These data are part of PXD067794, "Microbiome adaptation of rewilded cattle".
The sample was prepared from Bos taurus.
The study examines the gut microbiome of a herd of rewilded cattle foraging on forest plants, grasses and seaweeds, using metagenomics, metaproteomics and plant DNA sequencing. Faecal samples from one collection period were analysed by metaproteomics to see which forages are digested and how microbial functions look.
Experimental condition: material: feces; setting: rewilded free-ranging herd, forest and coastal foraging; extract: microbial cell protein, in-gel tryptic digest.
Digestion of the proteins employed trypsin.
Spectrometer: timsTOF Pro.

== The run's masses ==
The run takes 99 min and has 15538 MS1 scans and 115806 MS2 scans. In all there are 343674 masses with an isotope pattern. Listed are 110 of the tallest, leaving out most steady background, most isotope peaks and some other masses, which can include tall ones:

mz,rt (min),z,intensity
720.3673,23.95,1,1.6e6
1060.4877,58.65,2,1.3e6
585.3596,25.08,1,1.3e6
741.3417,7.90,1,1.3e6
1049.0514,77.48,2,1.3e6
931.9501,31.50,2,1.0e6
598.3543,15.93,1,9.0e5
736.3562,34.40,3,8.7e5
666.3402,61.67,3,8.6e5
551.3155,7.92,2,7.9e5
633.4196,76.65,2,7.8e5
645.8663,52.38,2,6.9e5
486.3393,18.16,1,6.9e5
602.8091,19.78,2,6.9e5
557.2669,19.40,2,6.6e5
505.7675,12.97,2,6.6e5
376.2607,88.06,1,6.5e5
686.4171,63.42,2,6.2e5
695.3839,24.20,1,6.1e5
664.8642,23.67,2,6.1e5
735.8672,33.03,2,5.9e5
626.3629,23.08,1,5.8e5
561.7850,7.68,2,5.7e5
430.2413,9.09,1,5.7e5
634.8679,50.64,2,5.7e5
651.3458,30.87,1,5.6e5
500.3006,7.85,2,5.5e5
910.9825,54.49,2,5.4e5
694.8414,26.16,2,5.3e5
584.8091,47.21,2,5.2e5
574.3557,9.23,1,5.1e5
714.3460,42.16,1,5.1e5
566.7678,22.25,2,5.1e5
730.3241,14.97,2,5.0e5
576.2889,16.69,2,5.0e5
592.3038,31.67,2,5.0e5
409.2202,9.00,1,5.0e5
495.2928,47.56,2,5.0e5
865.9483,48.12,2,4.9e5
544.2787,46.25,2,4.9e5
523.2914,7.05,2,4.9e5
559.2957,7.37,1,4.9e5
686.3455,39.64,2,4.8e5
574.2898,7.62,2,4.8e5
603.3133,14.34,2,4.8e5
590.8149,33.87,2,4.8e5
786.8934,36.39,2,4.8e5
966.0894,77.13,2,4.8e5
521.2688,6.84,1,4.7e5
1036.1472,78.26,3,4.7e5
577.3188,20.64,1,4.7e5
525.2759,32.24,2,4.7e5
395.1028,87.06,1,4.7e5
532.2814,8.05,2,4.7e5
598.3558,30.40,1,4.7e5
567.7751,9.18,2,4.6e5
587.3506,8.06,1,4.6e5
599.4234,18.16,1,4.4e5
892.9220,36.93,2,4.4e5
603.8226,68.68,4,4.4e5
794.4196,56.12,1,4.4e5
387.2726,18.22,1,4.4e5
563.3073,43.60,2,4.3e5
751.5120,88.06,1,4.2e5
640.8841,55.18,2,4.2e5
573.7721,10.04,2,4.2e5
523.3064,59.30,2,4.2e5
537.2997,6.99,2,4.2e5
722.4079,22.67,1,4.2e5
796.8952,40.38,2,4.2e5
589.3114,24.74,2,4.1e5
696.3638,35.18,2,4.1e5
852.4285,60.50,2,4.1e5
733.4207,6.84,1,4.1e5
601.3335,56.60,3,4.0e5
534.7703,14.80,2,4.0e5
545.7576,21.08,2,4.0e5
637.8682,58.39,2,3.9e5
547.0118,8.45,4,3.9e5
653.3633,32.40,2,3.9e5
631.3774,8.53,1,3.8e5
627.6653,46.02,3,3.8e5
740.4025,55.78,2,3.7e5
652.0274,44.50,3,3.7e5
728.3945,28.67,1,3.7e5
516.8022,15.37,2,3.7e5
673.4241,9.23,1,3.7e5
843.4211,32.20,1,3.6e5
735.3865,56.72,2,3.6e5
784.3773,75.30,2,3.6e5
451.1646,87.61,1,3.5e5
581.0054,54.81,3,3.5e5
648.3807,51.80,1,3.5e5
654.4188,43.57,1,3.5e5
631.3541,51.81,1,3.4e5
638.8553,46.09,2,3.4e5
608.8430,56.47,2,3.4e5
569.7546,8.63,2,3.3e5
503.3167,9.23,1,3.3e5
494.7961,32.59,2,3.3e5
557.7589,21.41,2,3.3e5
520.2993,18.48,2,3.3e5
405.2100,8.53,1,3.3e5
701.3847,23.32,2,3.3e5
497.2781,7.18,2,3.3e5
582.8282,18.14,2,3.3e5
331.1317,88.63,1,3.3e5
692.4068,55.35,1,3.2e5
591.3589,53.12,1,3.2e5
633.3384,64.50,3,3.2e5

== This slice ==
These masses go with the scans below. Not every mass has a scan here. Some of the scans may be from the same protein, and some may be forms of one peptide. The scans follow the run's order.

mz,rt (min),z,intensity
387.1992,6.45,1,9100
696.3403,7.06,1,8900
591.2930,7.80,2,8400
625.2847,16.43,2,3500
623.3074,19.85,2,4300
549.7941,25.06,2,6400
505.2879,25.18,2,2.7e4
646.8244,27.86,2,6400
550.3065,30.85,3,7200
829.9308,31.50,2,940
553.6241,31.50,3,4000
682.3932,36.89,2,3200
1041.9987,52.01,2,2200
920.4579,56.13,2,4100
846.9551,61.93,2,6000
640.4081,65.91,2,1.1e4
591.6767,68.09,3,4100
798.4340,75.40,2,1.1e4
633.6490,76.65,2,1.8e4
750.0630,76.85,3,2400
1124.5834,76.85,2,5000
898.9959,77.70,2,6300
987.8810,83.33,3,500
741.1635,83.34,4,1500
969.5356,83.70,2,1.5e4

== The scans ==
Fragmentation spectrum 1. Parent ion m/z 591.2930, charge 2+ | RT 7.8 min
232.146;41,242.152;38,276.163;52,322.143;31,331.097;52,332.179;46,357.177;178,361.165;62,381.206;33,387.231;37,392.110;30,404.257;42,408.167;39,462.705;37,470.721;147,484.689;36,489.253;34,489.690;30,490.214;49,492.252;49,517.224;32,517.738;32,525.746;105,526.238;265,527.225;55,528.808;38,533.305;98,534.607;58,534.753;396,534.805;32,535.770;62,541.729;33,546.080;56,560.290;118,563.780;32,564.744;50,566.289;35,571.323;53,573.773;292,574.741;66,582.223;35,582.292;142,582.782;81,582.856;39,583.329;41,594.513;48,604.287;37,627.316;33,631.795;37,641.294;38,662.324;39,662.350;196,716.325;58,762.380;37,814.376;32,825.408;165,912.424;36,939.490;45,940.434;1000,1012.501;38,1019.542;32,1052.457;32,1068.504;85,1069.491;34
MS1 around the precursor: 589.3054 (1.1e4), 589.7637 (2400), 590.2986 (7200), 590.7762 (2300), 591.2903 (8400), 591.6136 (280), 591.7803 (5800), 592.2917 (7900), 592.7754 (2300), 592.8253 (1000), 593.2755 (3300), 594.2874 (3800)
Best hit: LQDYEEKTR (99%)
Protein: Ezrin (EZR, P31976)
Peak assignments:
* 242.15 = b2
* 276.16 = y2
* 357.18 = b3
* 387.23 = y3-NH3
* 404.26 = y3
* 470.72 = y7++
* 525.75 = y8-H2O++
* 526.24 = y8-NH3++
* 533.31 = y4
* 534.75 = y8++
* 582.29 = precursor-H2O++
* 582.78 = precursor-NH3++
* 662.35 = y5
* 825.41 = y6
* 940.43 = y7
* 1068.50 = y8

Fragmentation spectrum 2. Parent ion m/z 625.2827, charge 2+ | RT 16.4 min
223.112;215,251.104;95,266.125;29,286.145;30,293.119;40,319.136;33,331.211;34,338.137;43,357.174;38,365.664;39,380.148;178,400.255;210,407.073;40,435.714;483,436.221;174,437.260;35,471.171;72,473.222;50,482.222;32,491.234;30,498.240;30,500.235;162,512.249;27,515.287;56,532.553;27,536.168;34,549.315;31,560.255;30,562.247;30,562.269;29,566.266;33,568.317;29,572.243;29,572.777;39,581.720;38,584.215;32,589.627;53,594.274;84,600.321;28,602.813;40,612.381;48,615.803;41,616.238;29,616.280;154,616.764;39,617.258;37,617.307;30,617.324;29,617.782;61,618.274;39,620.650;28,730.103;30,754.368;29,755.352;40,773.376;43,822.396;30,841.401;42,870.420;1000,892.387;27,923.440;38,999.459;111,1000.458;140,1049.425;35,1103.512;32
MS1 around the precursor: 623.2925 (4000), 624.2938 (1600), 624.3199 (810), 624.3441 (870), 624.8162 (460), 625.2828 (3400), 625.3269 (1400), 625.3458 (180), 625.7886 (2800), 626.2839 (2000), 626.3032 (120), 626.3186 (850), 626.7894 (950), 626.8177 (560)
Best hit: SYEPQ[Deamidated]EDPGVK (95%)
Protein: a variant or close relative of Transaldolase (TALDO1, Q2TBL6)
Peak assignments:
* 223.11 = a2
* 251.10 = b2
* 380.15 = b3
* 400.26 = y4
* 435.71 = y8++
* 471.17 = PQ[Deamidated]ED internal
* 491.23 = y9-H2O++
* 500.24 = y9++
* 515.29 = y5
* 616.28 = precursor-H2O++
* 616.76 = precursor-NH3++
* 755.35 = y7-H2O
* 773.38 = y7
* 870.42 = y8
* 999.46 = y9

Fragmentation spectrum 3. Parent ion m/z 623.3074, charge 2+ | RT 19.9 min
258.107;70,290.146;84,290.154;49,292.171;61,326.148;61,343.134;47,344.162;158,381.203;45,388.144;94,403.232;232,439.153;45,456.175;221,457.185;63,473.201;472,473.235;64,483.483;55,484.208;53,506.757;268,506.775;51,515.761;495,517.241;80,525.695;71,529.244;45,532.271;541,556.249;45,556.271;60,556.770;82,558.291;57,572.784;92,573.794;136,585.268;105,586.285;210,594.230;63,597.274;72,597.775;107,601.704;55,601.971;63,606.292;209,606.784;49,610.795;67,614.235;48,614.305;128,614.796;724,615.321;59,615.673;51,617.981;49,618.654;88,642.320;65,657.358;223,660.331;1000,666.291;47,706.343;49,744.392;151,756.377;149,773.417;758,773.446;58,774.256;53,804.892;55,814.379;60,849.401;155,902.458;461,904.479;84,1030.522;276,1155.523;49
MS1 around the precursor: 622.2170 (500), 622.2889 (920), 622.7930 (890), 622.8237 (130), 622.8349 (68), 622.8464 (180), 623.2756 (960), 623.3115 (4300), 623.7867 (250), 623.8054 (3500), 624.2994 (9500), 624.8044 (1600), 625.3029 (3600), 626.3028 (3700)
Best hit: TNQELQDELR (99%)
Protein: Protein MCM10 homolog (MCM10, F1N1H5)
Peak assignments:
* 258.11 = QE internal
* 326.15 = b3-H2O
* 344.16 = b3
* 456.18 = b4-NH3
* 473.20 = b4
* 506.76 = y8-H2O++
* 515.76 = y8++
* 532.27 = y4
* 558.29 = a5
* 572.78 = y9++
* 586.29 = b5
* 614.31 = precursor-H2O++
* 614.80 = precursor-NH3++
* 642.32 = y5-H2O
* 660.33 = y5
* 773.42 = y6
* 902.46 = y7
* 1030.52 = y8

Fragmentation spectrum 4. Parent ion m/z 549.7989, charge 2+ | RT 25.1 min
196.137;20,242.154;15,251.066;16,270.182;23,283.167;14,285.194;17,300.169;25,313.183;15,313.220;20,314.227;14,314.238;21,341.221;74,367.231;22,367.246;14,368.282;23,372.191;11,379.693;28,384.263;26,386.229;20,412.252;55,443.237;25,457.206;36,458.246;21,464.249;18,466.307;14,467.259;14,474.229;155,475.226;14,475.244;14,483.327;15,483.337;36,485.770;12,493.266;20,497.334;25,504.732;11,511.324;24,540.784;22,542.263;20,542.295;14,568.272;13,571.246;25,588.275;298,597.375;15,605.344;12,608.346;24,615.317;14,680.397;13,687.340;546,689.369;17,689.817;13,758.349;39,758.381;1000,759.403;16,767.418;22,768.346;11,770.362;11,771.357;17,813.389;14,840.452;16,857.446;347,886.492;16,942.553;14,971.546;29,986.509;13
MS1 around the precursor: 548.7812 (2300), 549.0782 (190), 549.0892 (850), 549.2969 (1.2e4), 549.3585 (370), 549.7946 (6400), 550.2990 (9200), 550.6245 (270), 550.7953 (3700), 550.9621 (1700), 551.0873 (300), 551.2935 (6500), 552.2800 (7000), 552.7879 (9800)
Best hit: GALVAVNPSDR (99%)
Protein: Thiopurine S-methyltransferase (TPMT, Q17QQ2)
Peak assignments:
* 242.15 = b3
* 270.18 = VAV internal
* 341.22 = b4
* 379.69 = y7++
* 384.26 = a5
* 412.25 = b5
* 457.21 = y4-NH3
* 474.23 = y4
* 483.33 = a6
* 485.77 = y9++
* 511.32 = b6
* 540.78 = precursor-H2O++
* 571.25 = y5-NH3
* 588.28 = y5
* 608.35 = b7-NH3
* 687.34 = y6
* 758.38 = y7
* 857.45 = y8

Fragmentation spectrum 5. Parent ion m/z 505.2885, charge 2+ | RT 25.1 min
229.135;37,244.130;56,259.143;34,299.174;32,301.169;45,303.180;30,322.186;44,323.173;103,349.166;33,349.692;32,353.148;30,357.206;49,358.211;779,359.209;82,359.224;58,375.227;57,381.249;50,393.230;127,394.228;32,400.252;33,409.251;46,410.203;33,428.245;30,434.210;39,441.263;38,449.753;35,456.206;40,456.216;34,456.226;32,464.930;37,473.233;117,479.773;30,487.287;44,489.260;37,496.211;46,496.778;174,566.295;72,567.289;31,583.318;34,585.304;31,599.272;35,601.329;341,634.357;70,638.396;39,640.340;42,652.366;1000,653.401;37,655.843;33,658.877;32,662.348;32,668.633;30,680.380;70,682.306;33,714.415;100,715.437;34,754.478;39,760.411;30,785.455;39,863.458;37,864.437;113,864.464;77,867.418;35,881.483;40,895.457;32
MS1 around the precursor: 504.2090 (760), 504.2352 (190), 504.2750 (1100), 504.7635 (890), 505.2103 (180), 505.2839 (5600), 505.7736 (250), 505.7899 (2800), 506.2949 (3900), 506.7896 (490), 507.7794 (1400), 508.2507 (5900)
Best hit: [Gln->pyro-Glu]-QLALKDPNK (99%)
Protein: Serpin A3-4 (SERPINA3-4, A2I7N0) (or a close relative)
Peak assignments:
* 244.13 = y2-NH3
* 301.17 = y5++
* 358.21 = y3
* 381.25 = a4
* 393.23 = y7++
* 409.25 = b4
* 441.26 = y8-NH3++
* 456.21 = y4-NH3
* 473.23 = y4
* 496.78 = precursor-NH3++
* 583.32 = y5-H2O
* 601.33 = y5
* 634.36 = b6-H2O
* 652.37 = b6
* 714.42 = y6
* 785.46 = y7
* 863.46 = b8

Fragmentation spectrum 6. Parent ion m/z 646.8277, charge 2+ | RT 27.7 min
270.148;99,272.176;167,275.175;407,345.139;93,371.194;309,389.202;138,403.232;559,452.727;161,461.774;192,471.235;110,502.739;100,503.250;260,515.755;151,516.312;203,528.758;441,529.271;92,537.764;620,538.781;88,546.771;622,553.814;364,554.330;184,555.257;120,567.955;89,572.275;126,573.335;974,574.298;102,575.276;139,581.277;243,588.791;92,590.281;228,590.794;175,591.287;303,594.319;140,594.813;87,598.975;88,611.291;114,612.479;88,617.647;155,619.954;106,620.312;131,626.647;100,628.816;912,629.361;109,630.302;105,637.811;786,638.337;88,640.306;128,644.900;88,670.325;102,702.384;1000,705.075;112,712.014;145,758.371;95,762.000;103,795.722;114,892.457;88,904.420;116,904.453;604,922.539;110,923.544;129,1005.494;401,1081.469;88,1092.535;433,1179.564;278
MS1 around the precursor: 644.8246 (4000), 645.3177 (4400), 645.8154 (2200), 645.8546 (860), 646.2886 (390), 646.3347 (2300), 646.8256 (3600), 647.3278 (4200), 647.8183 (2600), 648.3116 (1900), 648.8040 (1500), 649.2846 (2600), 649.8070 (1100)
Best hit: LSSTW[Oxidation]EGIQAGK (90%)
Protein: Transaldolase (TALDO1, Q2TBL6)
Peak assignments:
* 270.15 = b3-H2O
* 275.18 = y3
* 371.19 = b4-H2O
* 389.20 = b4
* 403.23 = y4
* 452.73 = y8++
* 503.25 = y9++
* 516.31 = y5
* 537.76 = y10-H2O++
* 546.77 = y10++
* 573.34 = y6
* 581.28 = y11-H2O++
* 590.28 = y11++
* 591.29 = b5
* 637.81 = precursor-H2O++
* 702.38 = y7
* 904.45 = y8
* 1005.49 = y9
* 1092.54 = y10
* 1179.56 = y11

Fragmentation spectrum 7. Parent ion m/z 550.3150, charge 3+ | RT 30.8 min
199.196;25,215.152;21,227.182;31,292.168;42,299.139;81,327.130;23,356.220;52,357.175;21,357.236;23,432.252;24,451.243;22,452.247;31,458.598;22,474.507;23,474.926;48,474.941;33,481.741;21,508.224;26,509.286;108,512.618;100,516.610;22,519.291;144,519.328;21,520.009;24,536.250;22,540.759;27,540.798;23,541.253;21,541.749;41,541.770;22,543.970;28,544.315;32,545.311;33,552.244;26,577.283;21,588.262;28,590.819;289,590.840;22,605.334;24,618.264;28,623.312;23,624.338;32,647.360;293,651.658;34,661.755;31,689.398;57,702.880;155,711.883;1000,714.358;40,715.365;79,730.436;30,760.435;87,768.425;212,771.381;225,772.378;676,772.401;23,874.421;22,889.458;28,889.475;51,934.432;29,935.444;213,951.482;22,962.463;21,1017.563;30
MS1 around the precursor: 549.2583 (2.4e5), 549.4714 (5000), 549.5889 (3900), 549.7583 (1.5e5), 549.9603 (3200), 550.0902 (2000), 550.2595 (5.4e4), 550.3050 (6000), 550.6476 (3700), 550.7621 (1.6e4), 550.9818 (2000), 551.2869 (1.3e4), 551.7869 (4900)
Best hit: LIELYKEAGISKER (99%)
Protein: Transaldolase (TALDO1, Q2TBL6)
Peak assignments:
* 292.17 = YK internal
* 356.22 = b3
* 432.25 = y3
* 474.93 = y12+++
* 509.29 = b9++
* 512.62 = y13+++
* 519.29 = y4
* 544.32 = precursor-H2O+++
* 590.82 = y10++
* 647.36 = y11++
* 689.40 = y6
* 702.88 = y12-H2O++
* 711.88 = y12++
* 760.44 = y7
* 768.43 = y13++
* 889.48 = y8
* 1017.56 = b9

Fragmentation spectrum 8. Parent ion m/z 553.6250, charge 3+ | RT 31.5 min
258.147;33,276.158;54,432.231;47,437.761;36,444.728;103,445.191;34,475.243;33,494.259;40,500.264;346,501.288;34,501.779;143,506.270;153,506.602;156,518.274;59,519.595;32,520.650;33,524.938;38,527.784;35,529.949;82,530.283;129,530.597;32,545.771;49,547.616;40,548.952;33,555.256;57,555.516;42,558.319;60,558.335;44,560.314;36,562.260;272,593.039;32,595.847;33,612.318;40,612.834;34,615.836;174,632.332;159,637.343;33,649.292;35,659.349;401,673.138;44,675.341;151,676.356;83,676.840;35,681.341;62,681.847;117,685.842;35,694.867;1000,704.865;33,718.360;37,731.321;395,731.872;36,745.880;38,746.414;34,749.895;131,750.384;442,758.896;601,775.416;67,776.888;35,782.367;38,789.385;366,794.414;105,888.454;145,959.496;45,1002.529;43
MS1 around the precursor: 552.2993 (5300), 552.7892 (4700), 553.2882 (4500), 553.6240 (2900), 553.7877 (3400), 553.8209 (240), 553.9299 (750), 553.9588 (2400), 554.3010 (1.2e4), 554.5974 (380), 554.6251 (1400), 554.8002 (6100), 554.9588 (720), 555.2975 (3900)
Best hit: AAQASDLEKIQLDEK (99%)
Protein: Transaldolase (TALDO1, Q2TBL6)
Peak assignments:
* 258.15 = y2-H2O
* 276.16 = y2
* 445.19 = SDLE internal
* 501.78 = y8++
* 506.27 = y13+++
* 506.60 = y13+++ iso1
* 529.95 = y14+++
* 530.28 = y14+++ iso1
* 547.62 = precursor-H2O+++
* 558.32 = y9++
* 615.84 = y10++
* 632.33 = y5
* 659.35 = y11++
* 694.87 = y12++
* 749.90 = y13-H2O++
* 750.38 = y13-NH3++
* 758.90 = y13++
* 794.41 = y14++

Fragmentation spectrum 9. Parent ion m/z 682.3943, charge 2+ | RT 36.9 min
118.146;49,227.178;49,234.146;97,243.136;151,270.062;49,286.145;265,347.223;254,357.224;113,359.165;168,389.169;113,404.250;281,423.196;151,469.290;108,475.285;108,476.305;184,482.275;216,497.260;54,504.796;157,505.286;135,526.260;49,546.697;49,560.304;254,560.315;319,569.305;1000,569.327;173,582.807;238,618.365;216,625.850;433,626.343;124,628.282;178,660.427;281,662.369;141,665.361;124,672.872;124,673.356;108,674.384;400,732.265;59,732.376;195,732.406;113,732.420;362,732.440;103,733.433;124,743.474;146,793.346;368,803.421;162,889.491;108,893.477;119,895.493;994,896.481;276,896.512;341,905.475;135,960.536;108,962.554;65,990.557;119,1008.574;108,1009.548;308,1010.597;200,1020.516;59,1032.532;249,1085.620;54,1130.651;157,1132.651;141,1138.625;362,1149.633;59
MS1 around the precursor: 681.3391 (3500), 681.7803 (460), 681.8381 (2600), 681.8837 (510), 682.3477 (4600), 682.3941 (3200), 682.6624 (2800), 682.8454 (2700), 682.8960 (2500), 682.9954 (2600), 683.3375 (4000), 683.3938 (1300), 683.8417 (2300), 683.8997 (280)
Compared with scan 7, the neutral mass is about 285.15 Da lighter. Moved by the same mass, divided by the ion's charge: scan 7's y4 to 234.15 (y2 here), y6 to 404.25 (y4 here), y7 to 475.29 (y5 here), y11++ to 504.80 (y9++ here), y12++ to 569.31 (y10++ here).
Best hit: LIELYKEAGISK (99%)
Protein: Transaldolase (TALDO1, Q2TBL6)
Peak assignments:
* 227.18 = b2
* 234.15 = y2
* 347.22 = y3
* 404.25 = y4
* 475.29 = y5
* 504.80 = y9++
* 560.30 = y10-H2O++
* 569.31 = y10++
* 625.85 = y11++
* 732.42 = y7
* 889.49 = b7
* 895.49 = y8
* 960.54 = b8
* 990.56 = y9-H2O
* 1008.57 = y9
* 1130.65 = b10

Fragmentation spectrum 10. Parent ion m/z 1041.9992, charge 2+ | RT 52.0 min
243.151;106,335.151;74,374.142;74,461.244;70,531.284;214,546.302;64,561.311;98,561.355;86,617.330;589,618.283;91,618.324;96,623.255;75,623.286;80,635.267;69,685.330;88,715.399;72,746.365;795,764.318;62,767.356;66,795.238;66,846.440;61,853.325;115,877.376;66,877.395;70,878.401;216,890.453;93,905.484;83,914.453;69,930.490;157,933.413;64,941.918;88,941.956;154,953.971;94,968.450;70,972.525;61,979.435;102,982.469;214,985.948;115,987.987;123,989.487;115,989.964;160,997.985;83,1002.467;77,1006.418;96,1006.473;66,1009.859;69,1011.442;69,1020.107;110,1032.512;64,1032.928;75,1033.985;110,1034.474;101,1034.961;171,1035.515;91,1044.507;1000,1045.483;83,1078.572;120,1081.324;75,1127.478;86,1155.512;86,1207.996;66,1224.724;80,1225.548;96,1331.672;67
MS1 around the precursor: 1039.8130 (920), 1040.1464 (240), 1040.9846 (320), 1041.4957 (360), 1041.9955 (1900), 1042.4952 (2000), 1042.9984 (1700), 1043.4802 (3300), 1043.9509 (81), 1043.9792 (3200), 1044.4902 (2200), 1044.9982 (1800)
Best hit: VTTM[Oxidation]DAELEFAIQ[Deamidated]PNTTGK (75%); else none of these (25%)
Protein: Ezrin (EZR, P31976) (or a close relative), if the peptide is right
Peak assignments:
* 617.33 = y6
* 635.27 = b6
* 746.37 = y7
* 764.32 = b7
* 877.40 = b8
* 930.49 = y9
* 933.41 = y17-NH3++
* 941.96 = y17++

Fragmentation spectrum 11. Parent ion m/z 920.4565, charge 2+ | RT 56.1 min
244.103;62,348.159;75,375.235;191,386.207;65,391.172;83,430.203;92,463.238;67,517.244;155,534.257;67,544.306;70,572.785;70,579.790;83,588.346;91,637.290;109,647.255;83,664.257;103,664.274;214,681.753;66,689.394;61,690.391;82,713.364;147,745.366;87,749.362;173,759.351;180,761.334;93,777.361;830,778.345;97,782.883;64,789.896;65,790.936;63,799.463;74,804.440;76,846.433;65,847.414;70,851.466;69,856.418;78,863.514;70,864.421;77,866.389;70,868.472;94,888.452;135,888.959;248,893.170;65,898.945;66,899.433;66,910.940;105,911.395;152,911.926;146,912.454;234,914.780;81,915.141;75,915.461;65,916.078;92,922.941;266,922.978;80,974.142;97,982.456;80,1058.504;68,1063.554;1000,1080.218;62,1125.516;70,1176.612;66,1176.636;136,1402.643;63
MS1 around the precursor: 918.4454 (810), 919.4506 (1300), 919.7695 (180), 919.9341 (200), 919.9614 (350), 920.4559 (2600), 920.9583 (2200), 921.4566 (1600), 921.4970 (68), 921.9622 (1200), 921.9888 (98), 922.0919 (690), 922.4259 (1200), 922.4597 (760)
Best hit: LM[Oxidation]SNW[Oxidation]LPYNTNVLSR (40%); else none of these (60%)
Protein: Antigen peptide transporter 2 (TAP2, E1BJS0), if the peptide is right
Peak assignments:
* 348.16 = b3
* 375.24 = y3
* 517.24 = SNW[Oxidation]L internal
* 588.35 = y5
* 647.26 = b5-NH3
* 664.27 = b5
* 689.39 = y6
* 713.36 = b6-CH4SO
* 749.36 = a6
* 759.35 = b6-H2O
* 777.36 = b6
* 888.45 = precursor-CH4SO++
* 888.96 = precursor-CH4SO++ iso1
* 1063.55 = y9
* 1176.64 = y10

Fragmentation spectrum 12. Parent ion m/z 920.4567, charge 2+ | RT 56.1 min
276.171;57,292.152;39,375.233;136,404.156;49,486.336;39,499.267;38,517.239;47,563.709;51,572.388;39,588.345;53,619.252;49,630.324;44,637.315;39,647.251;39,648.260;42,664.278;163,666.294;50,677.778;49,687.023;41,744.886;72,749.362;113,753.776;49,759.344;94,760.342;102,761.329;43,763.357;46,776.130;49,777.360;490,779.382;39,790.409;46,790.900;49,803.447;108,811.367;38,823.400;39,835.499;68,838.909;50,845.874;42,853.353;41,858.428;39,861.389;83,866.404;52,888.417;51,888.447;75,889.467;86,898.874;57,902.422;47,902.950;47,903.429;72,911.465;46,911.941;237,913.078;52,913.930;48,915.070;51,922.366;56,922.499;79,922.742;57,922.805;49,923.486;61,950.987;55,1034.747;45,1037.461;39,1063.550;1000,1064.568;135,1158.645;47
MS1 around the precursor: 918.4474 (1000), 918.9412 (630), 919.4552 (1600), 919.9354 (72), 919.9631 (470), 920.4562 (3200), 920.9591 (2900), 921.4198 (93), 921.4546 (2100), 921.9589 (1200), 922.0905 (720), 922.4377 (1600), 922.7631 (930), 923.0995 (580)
Best hit: LM[Oxidation]SNW[Oxidation]LPYNTNVLSR (40%); else none of these (60%)
Protein: Antigen peptide transporter 2 (TAP2, E1BJS0), if the peptide is right
Peak assignments:
* 375.23 = y3
* 404.16 = SNW[Oxidation] internal
* 517.24 = SNW[Oxidation]L internal
* 588.35 = y5
* 647.25 = b5-NH3
* 664.28 = b5
* 749.36 = a6
* 759.34 = b6-H2O
* 760.34 = b6-NH3
* 777.36 = b6
* 790.41 = y13++
* 803.45 = y7
* 911.47 = precursor-H2O++
* 911.94 = precursor-NH3++
* 1037.46 = b8
* 1063.55 = y9
* 1158.65 = y10-H2O

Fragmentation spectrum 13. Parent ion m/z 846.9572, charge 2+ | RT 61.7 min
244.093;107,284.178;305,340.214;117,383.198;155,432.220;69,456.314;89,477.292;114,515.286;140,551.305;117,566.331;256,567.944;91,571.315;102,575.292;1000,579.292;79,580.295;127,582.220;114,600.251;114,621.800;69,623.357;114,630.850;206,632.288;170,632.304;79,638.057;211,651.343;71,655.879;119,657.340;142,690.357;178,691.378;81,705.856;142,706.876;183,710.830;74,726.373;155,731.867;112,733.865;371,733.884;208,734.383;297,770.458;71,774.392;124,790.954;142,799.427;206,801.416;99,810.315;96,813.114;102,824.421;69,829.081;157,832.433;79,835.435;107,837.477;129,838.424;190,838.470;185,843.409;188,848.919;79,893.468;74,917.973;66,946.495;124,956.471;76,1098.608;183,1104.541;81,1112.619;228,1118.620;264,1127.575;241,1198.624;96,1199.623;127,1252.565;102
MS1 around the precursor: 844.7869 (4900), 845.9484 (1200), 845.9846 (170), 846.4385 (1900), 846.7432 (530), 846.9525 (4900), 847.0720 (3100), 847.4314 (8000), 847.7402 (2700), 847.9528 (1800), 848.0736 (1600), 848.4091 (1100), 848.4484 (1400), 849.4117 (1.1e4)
Best hit: LLGPNAGPDGLIPW[Oxidation]TR (35%); else none of these (65%)
Protein: Signal transducer and activator of transcription (STAT1, A0A3Q1ME65), if the peptide is right
Peak assignments:
* 566.33 = b6
* 575.29 = y4
* 623.36 = b7
* 733.87 = y14++
* 835.44 = b9
* 956.47 = y8-NH3
* 1118.62 = b12
* 1127.58 = y10
* 1198.62 = y11
* 1199.62 = y11 iso1

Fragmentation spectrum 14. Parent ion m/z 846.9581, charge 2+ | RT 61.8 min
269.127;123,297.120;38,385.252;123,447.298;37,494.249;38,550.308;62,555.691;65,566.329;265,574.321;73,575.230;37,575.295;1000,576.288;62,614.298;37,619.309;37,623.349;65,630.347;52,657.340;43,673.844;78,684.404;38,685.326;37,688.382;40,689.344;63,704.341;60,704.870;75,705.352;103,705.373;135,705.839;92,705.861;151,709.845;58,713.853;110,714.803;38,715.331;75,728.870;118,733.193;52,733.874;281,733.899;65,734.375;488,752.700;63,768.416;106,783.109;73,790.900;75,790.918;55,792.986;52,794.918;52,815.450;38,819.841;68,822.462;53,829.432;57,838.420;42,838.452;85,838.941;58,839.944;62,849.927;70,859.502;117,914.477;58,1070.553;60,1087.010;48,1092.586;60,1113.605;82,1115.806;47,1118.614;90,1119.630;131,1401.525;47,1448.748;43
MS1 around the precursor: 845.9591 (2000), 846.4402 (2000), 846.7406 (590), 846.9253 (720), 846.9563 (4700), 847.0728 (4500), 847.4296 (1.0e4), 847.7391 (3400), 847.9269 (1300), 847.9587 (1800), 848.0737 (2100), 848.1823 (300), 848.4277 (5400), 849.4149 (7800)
Best hit: LLGPNAGPDGLIPW[Oxidation]TR (35%); else none of these (65%)
Protein: Signal transducer and activator of transcription (STAT1, A0A3Q1ME65), if the peptide is right
Peak assignments:
* 566.33 = b6
* 575.30 = y4
* 623.35 = b7
* 688.38 = y5
* 705.35 = y13++
* 733.87 = y14++
* 734.38 = y14++ iso1
* 838.45 = precursor-NH3++
* 1070.55 = y9
* 1118.61 = b12
* 1448.75 = y14-H2O

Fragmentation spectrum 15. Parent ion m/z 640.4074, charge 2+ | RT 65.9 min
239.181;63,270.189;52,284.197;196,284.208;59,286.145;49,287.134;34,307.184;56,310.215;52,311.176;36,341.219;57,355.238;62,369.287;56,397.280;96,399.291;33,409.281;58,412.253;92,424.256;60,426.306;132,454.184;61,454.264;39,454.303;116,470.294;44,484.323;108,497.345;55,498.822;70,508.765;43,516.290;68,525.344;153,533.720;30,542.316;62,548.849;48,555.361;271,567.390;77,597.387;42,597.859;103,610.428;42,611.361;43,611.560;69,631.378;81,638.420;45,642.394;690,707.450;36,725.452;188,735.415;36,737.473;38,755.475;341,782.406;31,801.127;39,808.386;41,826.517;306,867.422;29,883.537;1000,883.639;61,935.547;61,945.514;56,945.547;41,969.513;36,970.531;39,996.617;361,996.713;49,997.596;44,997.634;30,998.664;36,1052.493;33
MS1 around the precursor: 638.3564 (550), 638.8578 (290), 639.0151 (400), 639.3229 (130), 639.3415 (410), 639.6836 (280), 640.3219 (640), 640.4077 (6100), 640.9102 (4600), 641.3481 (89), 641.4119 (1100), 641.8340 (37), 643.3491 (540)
Best hit: ALVLGALSAPLVR (99%)
Protein: Antigen peptide transporter 2 (TAP2, E1BJS0)
Peak assignments:
* 284.20 = b3
* 341.22 = VLGA internal
* 369.29 = a4
* 397.28 = b4
* 426.31 = a5
* 454.30 = b5
* 484.32 = y4
* 497.35 = a6
* 525.34 = b6
* 555.36 = y5
* 610.43 = a7
* 638.42 = b7
* 642.39 = y6
* 707.45 = b8-H2O
* 725.45 = b8
* 737.47 = y7-H2O
* 755.48 = y7
* 826.52 = y8
* 883.54 = y9
* 996.62 = y10

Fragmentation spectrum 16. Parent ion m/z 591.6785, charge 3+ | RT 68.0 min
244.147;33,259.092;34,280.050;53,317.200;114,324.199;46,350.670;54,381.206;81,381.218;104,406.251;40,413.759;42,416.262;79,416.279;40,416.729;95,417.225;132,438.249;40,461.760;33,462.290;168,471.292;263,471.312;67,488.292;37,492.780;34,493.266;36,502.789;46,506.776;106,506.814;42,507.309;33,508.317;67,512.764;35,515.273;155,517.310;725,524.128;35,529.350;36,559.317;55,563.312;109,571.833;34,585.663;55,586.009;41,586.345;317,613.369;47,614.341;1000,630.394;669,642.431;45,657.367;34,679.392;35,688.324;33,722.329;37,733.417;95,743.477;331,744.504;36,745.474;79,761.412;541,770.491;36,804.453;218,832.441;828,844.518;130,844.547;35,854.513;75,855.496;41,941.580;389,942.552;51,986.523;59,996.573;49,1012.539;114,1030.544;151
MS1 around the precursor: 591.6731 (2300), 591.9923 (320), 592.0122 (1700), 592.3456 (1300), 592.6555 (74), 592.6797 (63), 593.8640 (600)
Best hit: RNPFVFAPTLLTVAAR (99%)
Protein: Afamin (AFM, G3MYZ3)
Peak assignments:
* 381.21 = b6++
* 413.76 = y8-H2O++
* 416.26 = y4
* 416.73 = b7++
* 462.29 = y9-H2O++
* 471.29 = y9++
* 506.78 = b9-H2O++
* 506.81 = y10++
* 515.27 = b4
* 517.31 = y5
* 563.31 = b10-H2O++
* 571.83 = y11-NH3++
* 586.01 = precursor-NH3+++
* 586.35 = a5
* 613.37 = y6-NH3
* 614.34 = b5
* 630.39 = y6
* 679.39 = b12++
* 733.42 = a6
* 743.48 = y7
* 761.41 = b6
* 804.45 = a7
* 832.44 = b7
* 844.52 = y8
* 941.58 = y9
* 1012.54 = b9-H2O
* 1030.54 = b9

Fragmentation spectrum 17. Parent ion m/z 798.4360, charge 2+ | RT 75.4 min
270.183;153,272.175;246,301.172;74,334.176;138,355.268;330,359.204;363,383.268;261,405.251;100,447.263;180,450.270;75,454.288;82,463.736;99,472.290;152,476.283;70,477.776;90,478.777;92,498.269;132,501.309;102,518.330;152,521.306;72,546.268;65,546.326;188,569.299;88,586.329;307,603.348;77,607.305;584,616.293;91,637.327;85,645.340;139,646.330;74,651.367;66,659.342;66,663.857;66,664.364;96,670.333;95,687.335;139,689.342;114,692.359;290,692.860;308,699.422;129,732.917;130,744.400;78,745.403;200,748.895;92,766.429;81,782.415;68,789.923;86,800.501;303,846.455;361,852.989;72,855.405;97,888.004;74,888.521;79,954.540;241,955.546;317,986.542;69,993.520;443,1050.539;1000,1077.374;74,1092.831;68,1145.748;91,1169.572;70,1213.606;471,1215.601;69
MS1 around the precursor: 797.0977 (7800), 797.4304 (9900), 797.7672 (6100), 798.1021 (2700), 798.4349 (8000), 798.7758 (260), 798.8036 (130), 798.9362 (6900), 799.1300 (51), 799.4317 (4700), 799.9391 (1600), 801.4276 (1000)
Best hit: VLGLYGFM[Oxidation]LNLSPR (99%)
Protein: Antigen peptide transporter 2 (TAP2, E1BJS0)
Peak assignments:
* 270.18 = b3
* 272.18 = y2
* 334.18 = GLY internal
* 355.27 = a4
* 359.20 = y3
* 383.27 = b4
* 447.26 = LGLY internal
* 472.29 = y4
* 546.33 = b5
* 569.30 = y5-NH3
* 586.33 = y5
* 603.35 = b6
* 607.31 = y10++
* 663.86 = y11++
* 664.36 = y11++ iso1
* 692.36 = y12++
* 692.86 = y12++ iso1
* 699.42 = y6
* 748.90 = y13++
* 789.92 = precursor-NH3++
* 846.46 = y7
* 986.54 = y9-CH4SO
* 993.52 = y8
* 1050.54 = y9
* 1213.61 = y10

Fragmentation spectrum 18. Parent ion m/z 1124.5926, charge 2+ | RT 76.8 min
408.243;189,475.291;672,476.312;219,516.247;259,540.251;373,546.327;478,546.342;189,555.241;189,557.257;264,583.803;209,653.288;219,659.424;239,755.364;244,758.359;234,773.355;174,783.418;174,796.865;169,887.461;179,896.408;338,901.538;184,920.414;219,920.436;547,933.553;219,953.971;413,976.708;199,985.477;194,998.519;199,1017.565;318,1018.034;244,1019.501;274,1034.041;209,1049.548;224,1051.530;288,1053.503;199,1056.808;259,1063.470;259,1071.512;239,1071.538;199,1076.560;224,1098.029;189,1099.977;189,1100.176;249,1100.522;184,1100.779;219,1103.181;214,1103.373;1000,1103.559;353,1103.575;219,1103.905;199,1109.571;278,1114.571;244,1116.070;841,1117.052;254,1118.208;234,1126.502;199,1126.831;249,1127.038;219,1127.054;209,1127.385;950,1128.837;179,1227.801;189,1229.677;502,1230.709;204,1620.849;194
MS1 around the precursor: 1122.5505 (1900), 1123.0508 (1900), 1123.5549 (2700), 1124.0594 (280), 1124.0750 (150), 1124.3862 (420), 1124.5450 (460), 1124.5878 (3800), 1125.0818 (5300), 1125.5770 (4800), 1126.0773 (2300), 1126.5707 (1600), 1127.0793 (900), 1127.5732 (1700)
Best hit: ITDQGLEYVAQEELLALQSK (90%)
Protein: Lipopolysaccharide-binding protein (LBP, Q2TBI0)
Peak assignments:
* 475.29 = y4
* 546.33 = y5
* 887.46 = y16-NH3++
* 901.54 = y8
* 920.44 = b8
* 1019.50 = b9
* 1116.07 = precursor-NH3++
* 1229.68 = y11
* 1620.85 = y14

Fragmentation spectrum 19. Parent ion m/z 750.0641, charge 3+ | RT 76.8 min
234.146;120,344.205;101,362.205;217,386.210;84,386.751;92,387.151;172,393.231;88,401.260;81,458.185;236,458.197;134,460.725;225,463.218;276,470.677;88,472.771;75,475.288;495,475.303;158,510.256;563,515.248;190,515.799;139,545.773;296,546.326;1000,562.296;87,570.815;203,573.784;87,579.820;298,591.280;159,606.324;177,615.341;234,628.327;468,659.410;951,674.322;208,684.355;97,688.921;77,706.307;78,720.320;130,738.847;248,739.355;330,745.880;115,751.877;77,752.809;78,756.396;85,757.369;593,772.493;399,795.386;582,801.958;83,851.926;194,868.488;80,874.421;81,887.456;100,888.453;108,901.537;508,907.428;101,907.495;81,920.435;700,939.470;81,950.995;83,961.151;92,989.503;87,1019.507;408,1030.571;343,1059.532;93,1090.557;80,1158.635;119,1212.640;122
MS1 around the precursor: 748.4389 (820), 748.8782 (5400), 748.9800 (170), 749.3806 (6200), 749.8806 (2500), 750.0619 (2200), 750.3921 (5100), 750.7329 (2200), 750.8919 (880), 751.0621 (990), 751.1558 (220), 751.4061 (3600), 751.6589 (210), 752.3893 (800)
The same neutral mass as scan 18, in a different charge state and at about the same time. The peaks in common include that scan's b8, b9, y4, y5 and y8.
Best hit: ITDQGLEYVAQEELLALQSK (99%)
Protein: Lipopolysaccharide-binding protein (LBP, Q2TBI0)
Peak assignments:
* 234.15 = y2
* 362.21 = y3
* 386.75 = y7++
* 387.15 = QEE internal
* 463.22 = GLEY internal
* 475.29 = y4
* 515.25 = b5
* 515.80 = y9++
* 546.33 = y5
* 570.82 = y10-H2O++
* 579.82 = y10++
* 615.34 = y11++
* 628.33 = b6
* 659.41 = y6
* 739.36 = b7-H2O
* 757.37 = b7
* 772.49 = y7
* 901.54 = y8
* 920.44 = b8
* 951.00 = y17-H2O++
* 1019.51 = b9
* 1030.57 = y9
* 1059.53 = y19-NH3++
* 1158.64 = y10
* 1212.64 = y11-NH3

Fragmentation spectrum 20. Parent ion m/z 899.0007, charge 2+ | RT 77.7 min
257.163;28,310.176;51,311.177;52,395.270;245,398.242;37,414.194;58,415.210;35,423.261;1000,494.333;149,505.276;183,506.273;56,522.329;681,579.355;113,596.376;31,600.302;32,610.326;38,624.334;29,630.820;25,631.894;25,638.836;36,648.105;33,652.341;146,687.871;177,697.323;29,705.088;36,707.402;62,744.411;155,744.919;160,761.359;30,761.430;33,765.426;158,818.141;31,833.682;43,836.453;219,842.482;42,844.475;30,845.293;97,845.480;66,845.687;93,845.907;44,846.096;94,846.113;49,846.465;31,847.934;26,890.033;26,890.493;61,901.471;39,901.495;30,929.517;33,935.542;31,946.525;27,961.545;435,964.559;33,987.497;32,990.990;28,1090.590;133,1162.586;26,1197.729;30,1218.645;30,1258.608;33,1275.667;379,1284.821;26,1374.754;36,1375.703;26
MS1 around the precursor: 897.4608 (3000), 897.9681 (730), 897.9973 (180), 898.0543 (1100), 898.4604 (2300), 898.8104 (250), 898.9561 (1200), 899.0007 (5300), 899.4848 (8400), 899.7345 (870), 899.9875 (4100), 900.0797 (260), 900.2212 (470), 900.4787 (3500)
Best hit: [Gln->pyro-Glu]-QVVLVGQEPVLFSGSVR (99%)
Protein: Antigen peptide transporter 2 (TAP2, E1BJS0)
Peak assignments:
* 257.16 = y2-NH3
* 310.18 = b3
* 398.24 = LVGQ internal
* 423.26 = b4
* 494.33 = a5
* 505.28 = y5
* 522.33 = b5
* 579.36 = b6
* 652.34 = y6
* 687.87 = y13++
* 707.40 = b7
* 744.41 = y14++
* 744.92 = y14++ iso1
* 765.43 = y7
* 836.45 = b8
* 890.49 = precursor-NH3++
* 961.55 = y9
* 1090.59 = y10
* 1218.65 = y11
* 1275.67 = y12
* 1374.75 = y13

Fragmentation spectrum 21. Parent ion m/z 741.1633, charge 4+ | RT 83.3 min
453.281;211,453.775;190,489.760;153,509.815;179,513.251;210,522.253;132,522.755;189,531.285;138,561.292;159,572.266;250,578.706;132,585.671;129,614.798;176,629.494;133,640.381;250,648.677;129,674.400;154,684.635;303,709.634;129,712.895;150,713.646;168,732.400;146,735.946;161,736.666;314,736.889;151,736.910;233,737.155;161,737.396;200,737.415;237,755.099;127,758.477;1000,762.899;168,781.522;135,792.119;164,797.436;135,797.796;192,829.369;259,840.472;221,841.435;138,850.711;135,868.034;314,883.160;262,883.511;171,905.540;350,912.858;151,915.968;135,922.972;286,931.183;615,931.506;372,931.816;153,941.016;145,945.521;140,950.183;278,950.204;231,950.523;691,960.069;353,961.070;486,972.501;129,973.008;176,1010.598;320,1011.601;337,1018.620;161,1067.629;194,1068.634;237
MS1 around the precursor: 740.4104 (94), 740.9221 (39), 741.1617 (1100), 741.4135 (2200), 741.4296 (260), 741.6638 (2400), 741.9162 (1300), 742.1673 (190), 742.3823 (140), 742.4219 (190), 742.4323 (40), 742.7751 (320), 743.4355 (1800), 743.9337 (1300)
Best hit: LGGSQEEQITNAIDKLFVLFGAEILKK (90%)
Protein: Transaldolase (TALDO1, Q2TBL6)
Peak assignments:
* 453.28 = y8++
* 509.82 = y9++
* 572.27 = b6
* 640.38 = y17+++
* 736.67 = precursor-H2O++++
* 736.91 = precursor-NH3++++
* 737.16 = precursor-NH3++++ iso1
* 758.48 = y7
* 829.37 = b8
* 840.47 = y22+++
* 883.16 = y23+++
* 905.54 = y8
* 922.97 = b17++
* 931.18 = y25+++
* 950.18 = y26+++
* 950.52 = y26+++ iso1
* 960.07 = y17++
* 972.50 = b18++
* 973.01 = b18++ iso1
* 1010.60 = y18++
* 1018.62 = y9

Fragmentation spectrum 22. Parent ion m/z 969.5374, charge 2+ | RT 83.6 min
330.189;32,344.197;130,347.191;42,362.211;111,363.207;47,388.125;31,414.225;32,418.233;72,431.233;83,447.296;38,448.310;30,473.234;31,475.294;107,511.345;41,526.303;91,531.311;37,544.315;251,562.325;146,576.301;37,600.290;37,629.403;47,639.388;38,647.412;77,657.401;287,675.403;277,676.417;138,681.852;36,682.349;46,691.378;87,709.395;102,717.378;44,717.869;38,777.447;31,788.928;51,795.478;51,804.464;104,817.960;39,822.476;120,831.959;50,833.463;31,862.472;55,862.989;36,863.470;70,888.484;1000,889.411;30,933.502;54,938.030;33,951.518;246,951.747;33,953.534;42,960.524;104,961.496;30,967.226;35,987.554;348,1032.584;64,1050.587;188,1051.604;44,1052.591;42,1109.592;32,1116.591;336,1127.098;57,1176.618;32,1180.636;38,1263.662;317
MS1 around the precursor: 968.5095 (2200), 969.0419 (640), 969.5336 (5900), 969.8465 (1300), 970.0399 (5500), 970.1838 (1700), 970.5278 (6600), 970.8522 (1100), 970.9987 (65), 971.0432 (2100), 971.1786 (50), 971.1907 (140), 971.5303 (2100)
Best hit: LTFLSLFEVPLM[Oxidation]IAAEK (99%)
Protein: Antigen peptide transporter 2 (TAP2, E1BJS0)
Peak assignments:
* 344.20 = b3-H2O
* 347.19 = y3
* 362.21 = b3
* 418.23 = y4
* 447.30 = a4
* 475.29 = b4
* 531.31 = y5
* 544.32 = b5-H2O
* 562.33 = b5
* 647.41 = a6
* 657.40 = b6-H2O
* 675.40 = b6
* 788.93 = y14++
* 804.46 = b7-H2O
* 822.48 = b7
* 862.47 = y15++
* 888.48 = y8
* 933.50 = b8-H2O
* 951.52 = b8
* 960.52 = precursor-H2O++
* 987.55 = y9
* 1032.58 = b9-H2O
* 1050.59 = b9
* 1052.59 = y10-CH4SO
* 1116.59 = y10
* 1263.66 = y11

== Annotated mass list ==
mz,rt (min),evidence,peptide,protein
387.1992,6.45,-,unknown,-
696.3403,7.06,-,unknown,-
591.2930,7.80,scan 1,LQDYEEKTR,EZR
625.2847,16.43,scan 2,SYEPQ[Deamidated]EDPGVK,a variant or close relative of TALDO1
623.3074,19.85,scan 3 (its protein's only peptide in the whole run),TNQELQDELR,MCM10 (rests on one peptide)
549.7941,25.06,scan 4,GALVAVNPSDR,TPMT
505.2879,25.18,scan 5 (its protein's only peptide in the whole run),[Gln->pyro-Glu]-QLALKDPNK,SERPINA3-4 (or a close relative) (rests on one peptide)
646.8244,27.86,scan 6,LSSTW[Oxidation]EGIQAGK,TALDO1
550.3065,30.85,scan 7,LIELYKEAGISKER,TALDO1
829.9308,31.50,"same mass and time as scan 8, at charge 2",AAQASDLEKIQLDEK,TALDO1
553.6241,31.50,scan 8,AAQASDLEKIQLDEK,TALDO1
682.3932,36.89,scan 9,LIELYKEAGISK,TALDO1
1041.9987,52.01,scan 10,VTTM[Oxidation]DAELEFAIQ[Deamidated]PNTTGK (uncertain),"EZR (or a close relative), if the peptide is right"
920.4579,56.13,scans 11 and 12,LM[Oxidation]SNW[Oxidation]LPYNTNVLSR (only a guess),"TAP2, if the peptide is right"
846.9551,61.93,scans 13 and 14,LLGPNAGPDGLIPW[Oxidation]TR (only a guess),"STAT1, if the peptide is right"
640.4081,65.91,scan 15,ALVLGALSAPLVR,TAP2
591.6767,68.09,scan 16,RNPFVFAPTLLTVAAR,AFM
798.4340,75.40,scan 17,VLGLYGFM[Oxidation]LNLSPR,TAP2
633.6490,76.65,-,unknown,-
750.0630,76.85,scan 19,ITDQGLEYVAQEELLALQSK,LBP
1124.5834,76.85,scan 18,ITDQGLEYVAQEELLALQSK,LBP
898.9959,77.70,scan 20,[Gln->pyro-Glu]-QVVLVGQEPVLFSGSVR,TAP2
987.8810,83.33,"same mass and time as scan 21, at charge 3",LGGSQEEQITNAIDKLFVLFGAEILKK,TALDO1
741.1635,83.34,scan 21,LGGSQEEQITNAIDKLFVLFGAEILKK,TALDO1
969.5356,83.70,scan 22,LTFLSLFEVPLM[Oxidation]IAAEK,TAP2

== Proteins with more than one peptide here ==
- Scans 2, 6, 7, 8, 9 and 21: 6 peptides of Transaldolase (TALDO1, Q2TBL6) or of its close relatives.
- Scans 15, 17, 20 and 22: 4 peptides of Antigen peptide transporter 2 (TAP2, E1BJS0). These scans cover residues 95-107, 291-321 and 558-574 of its 733 residues. Scans 11 and 12 may belong here too.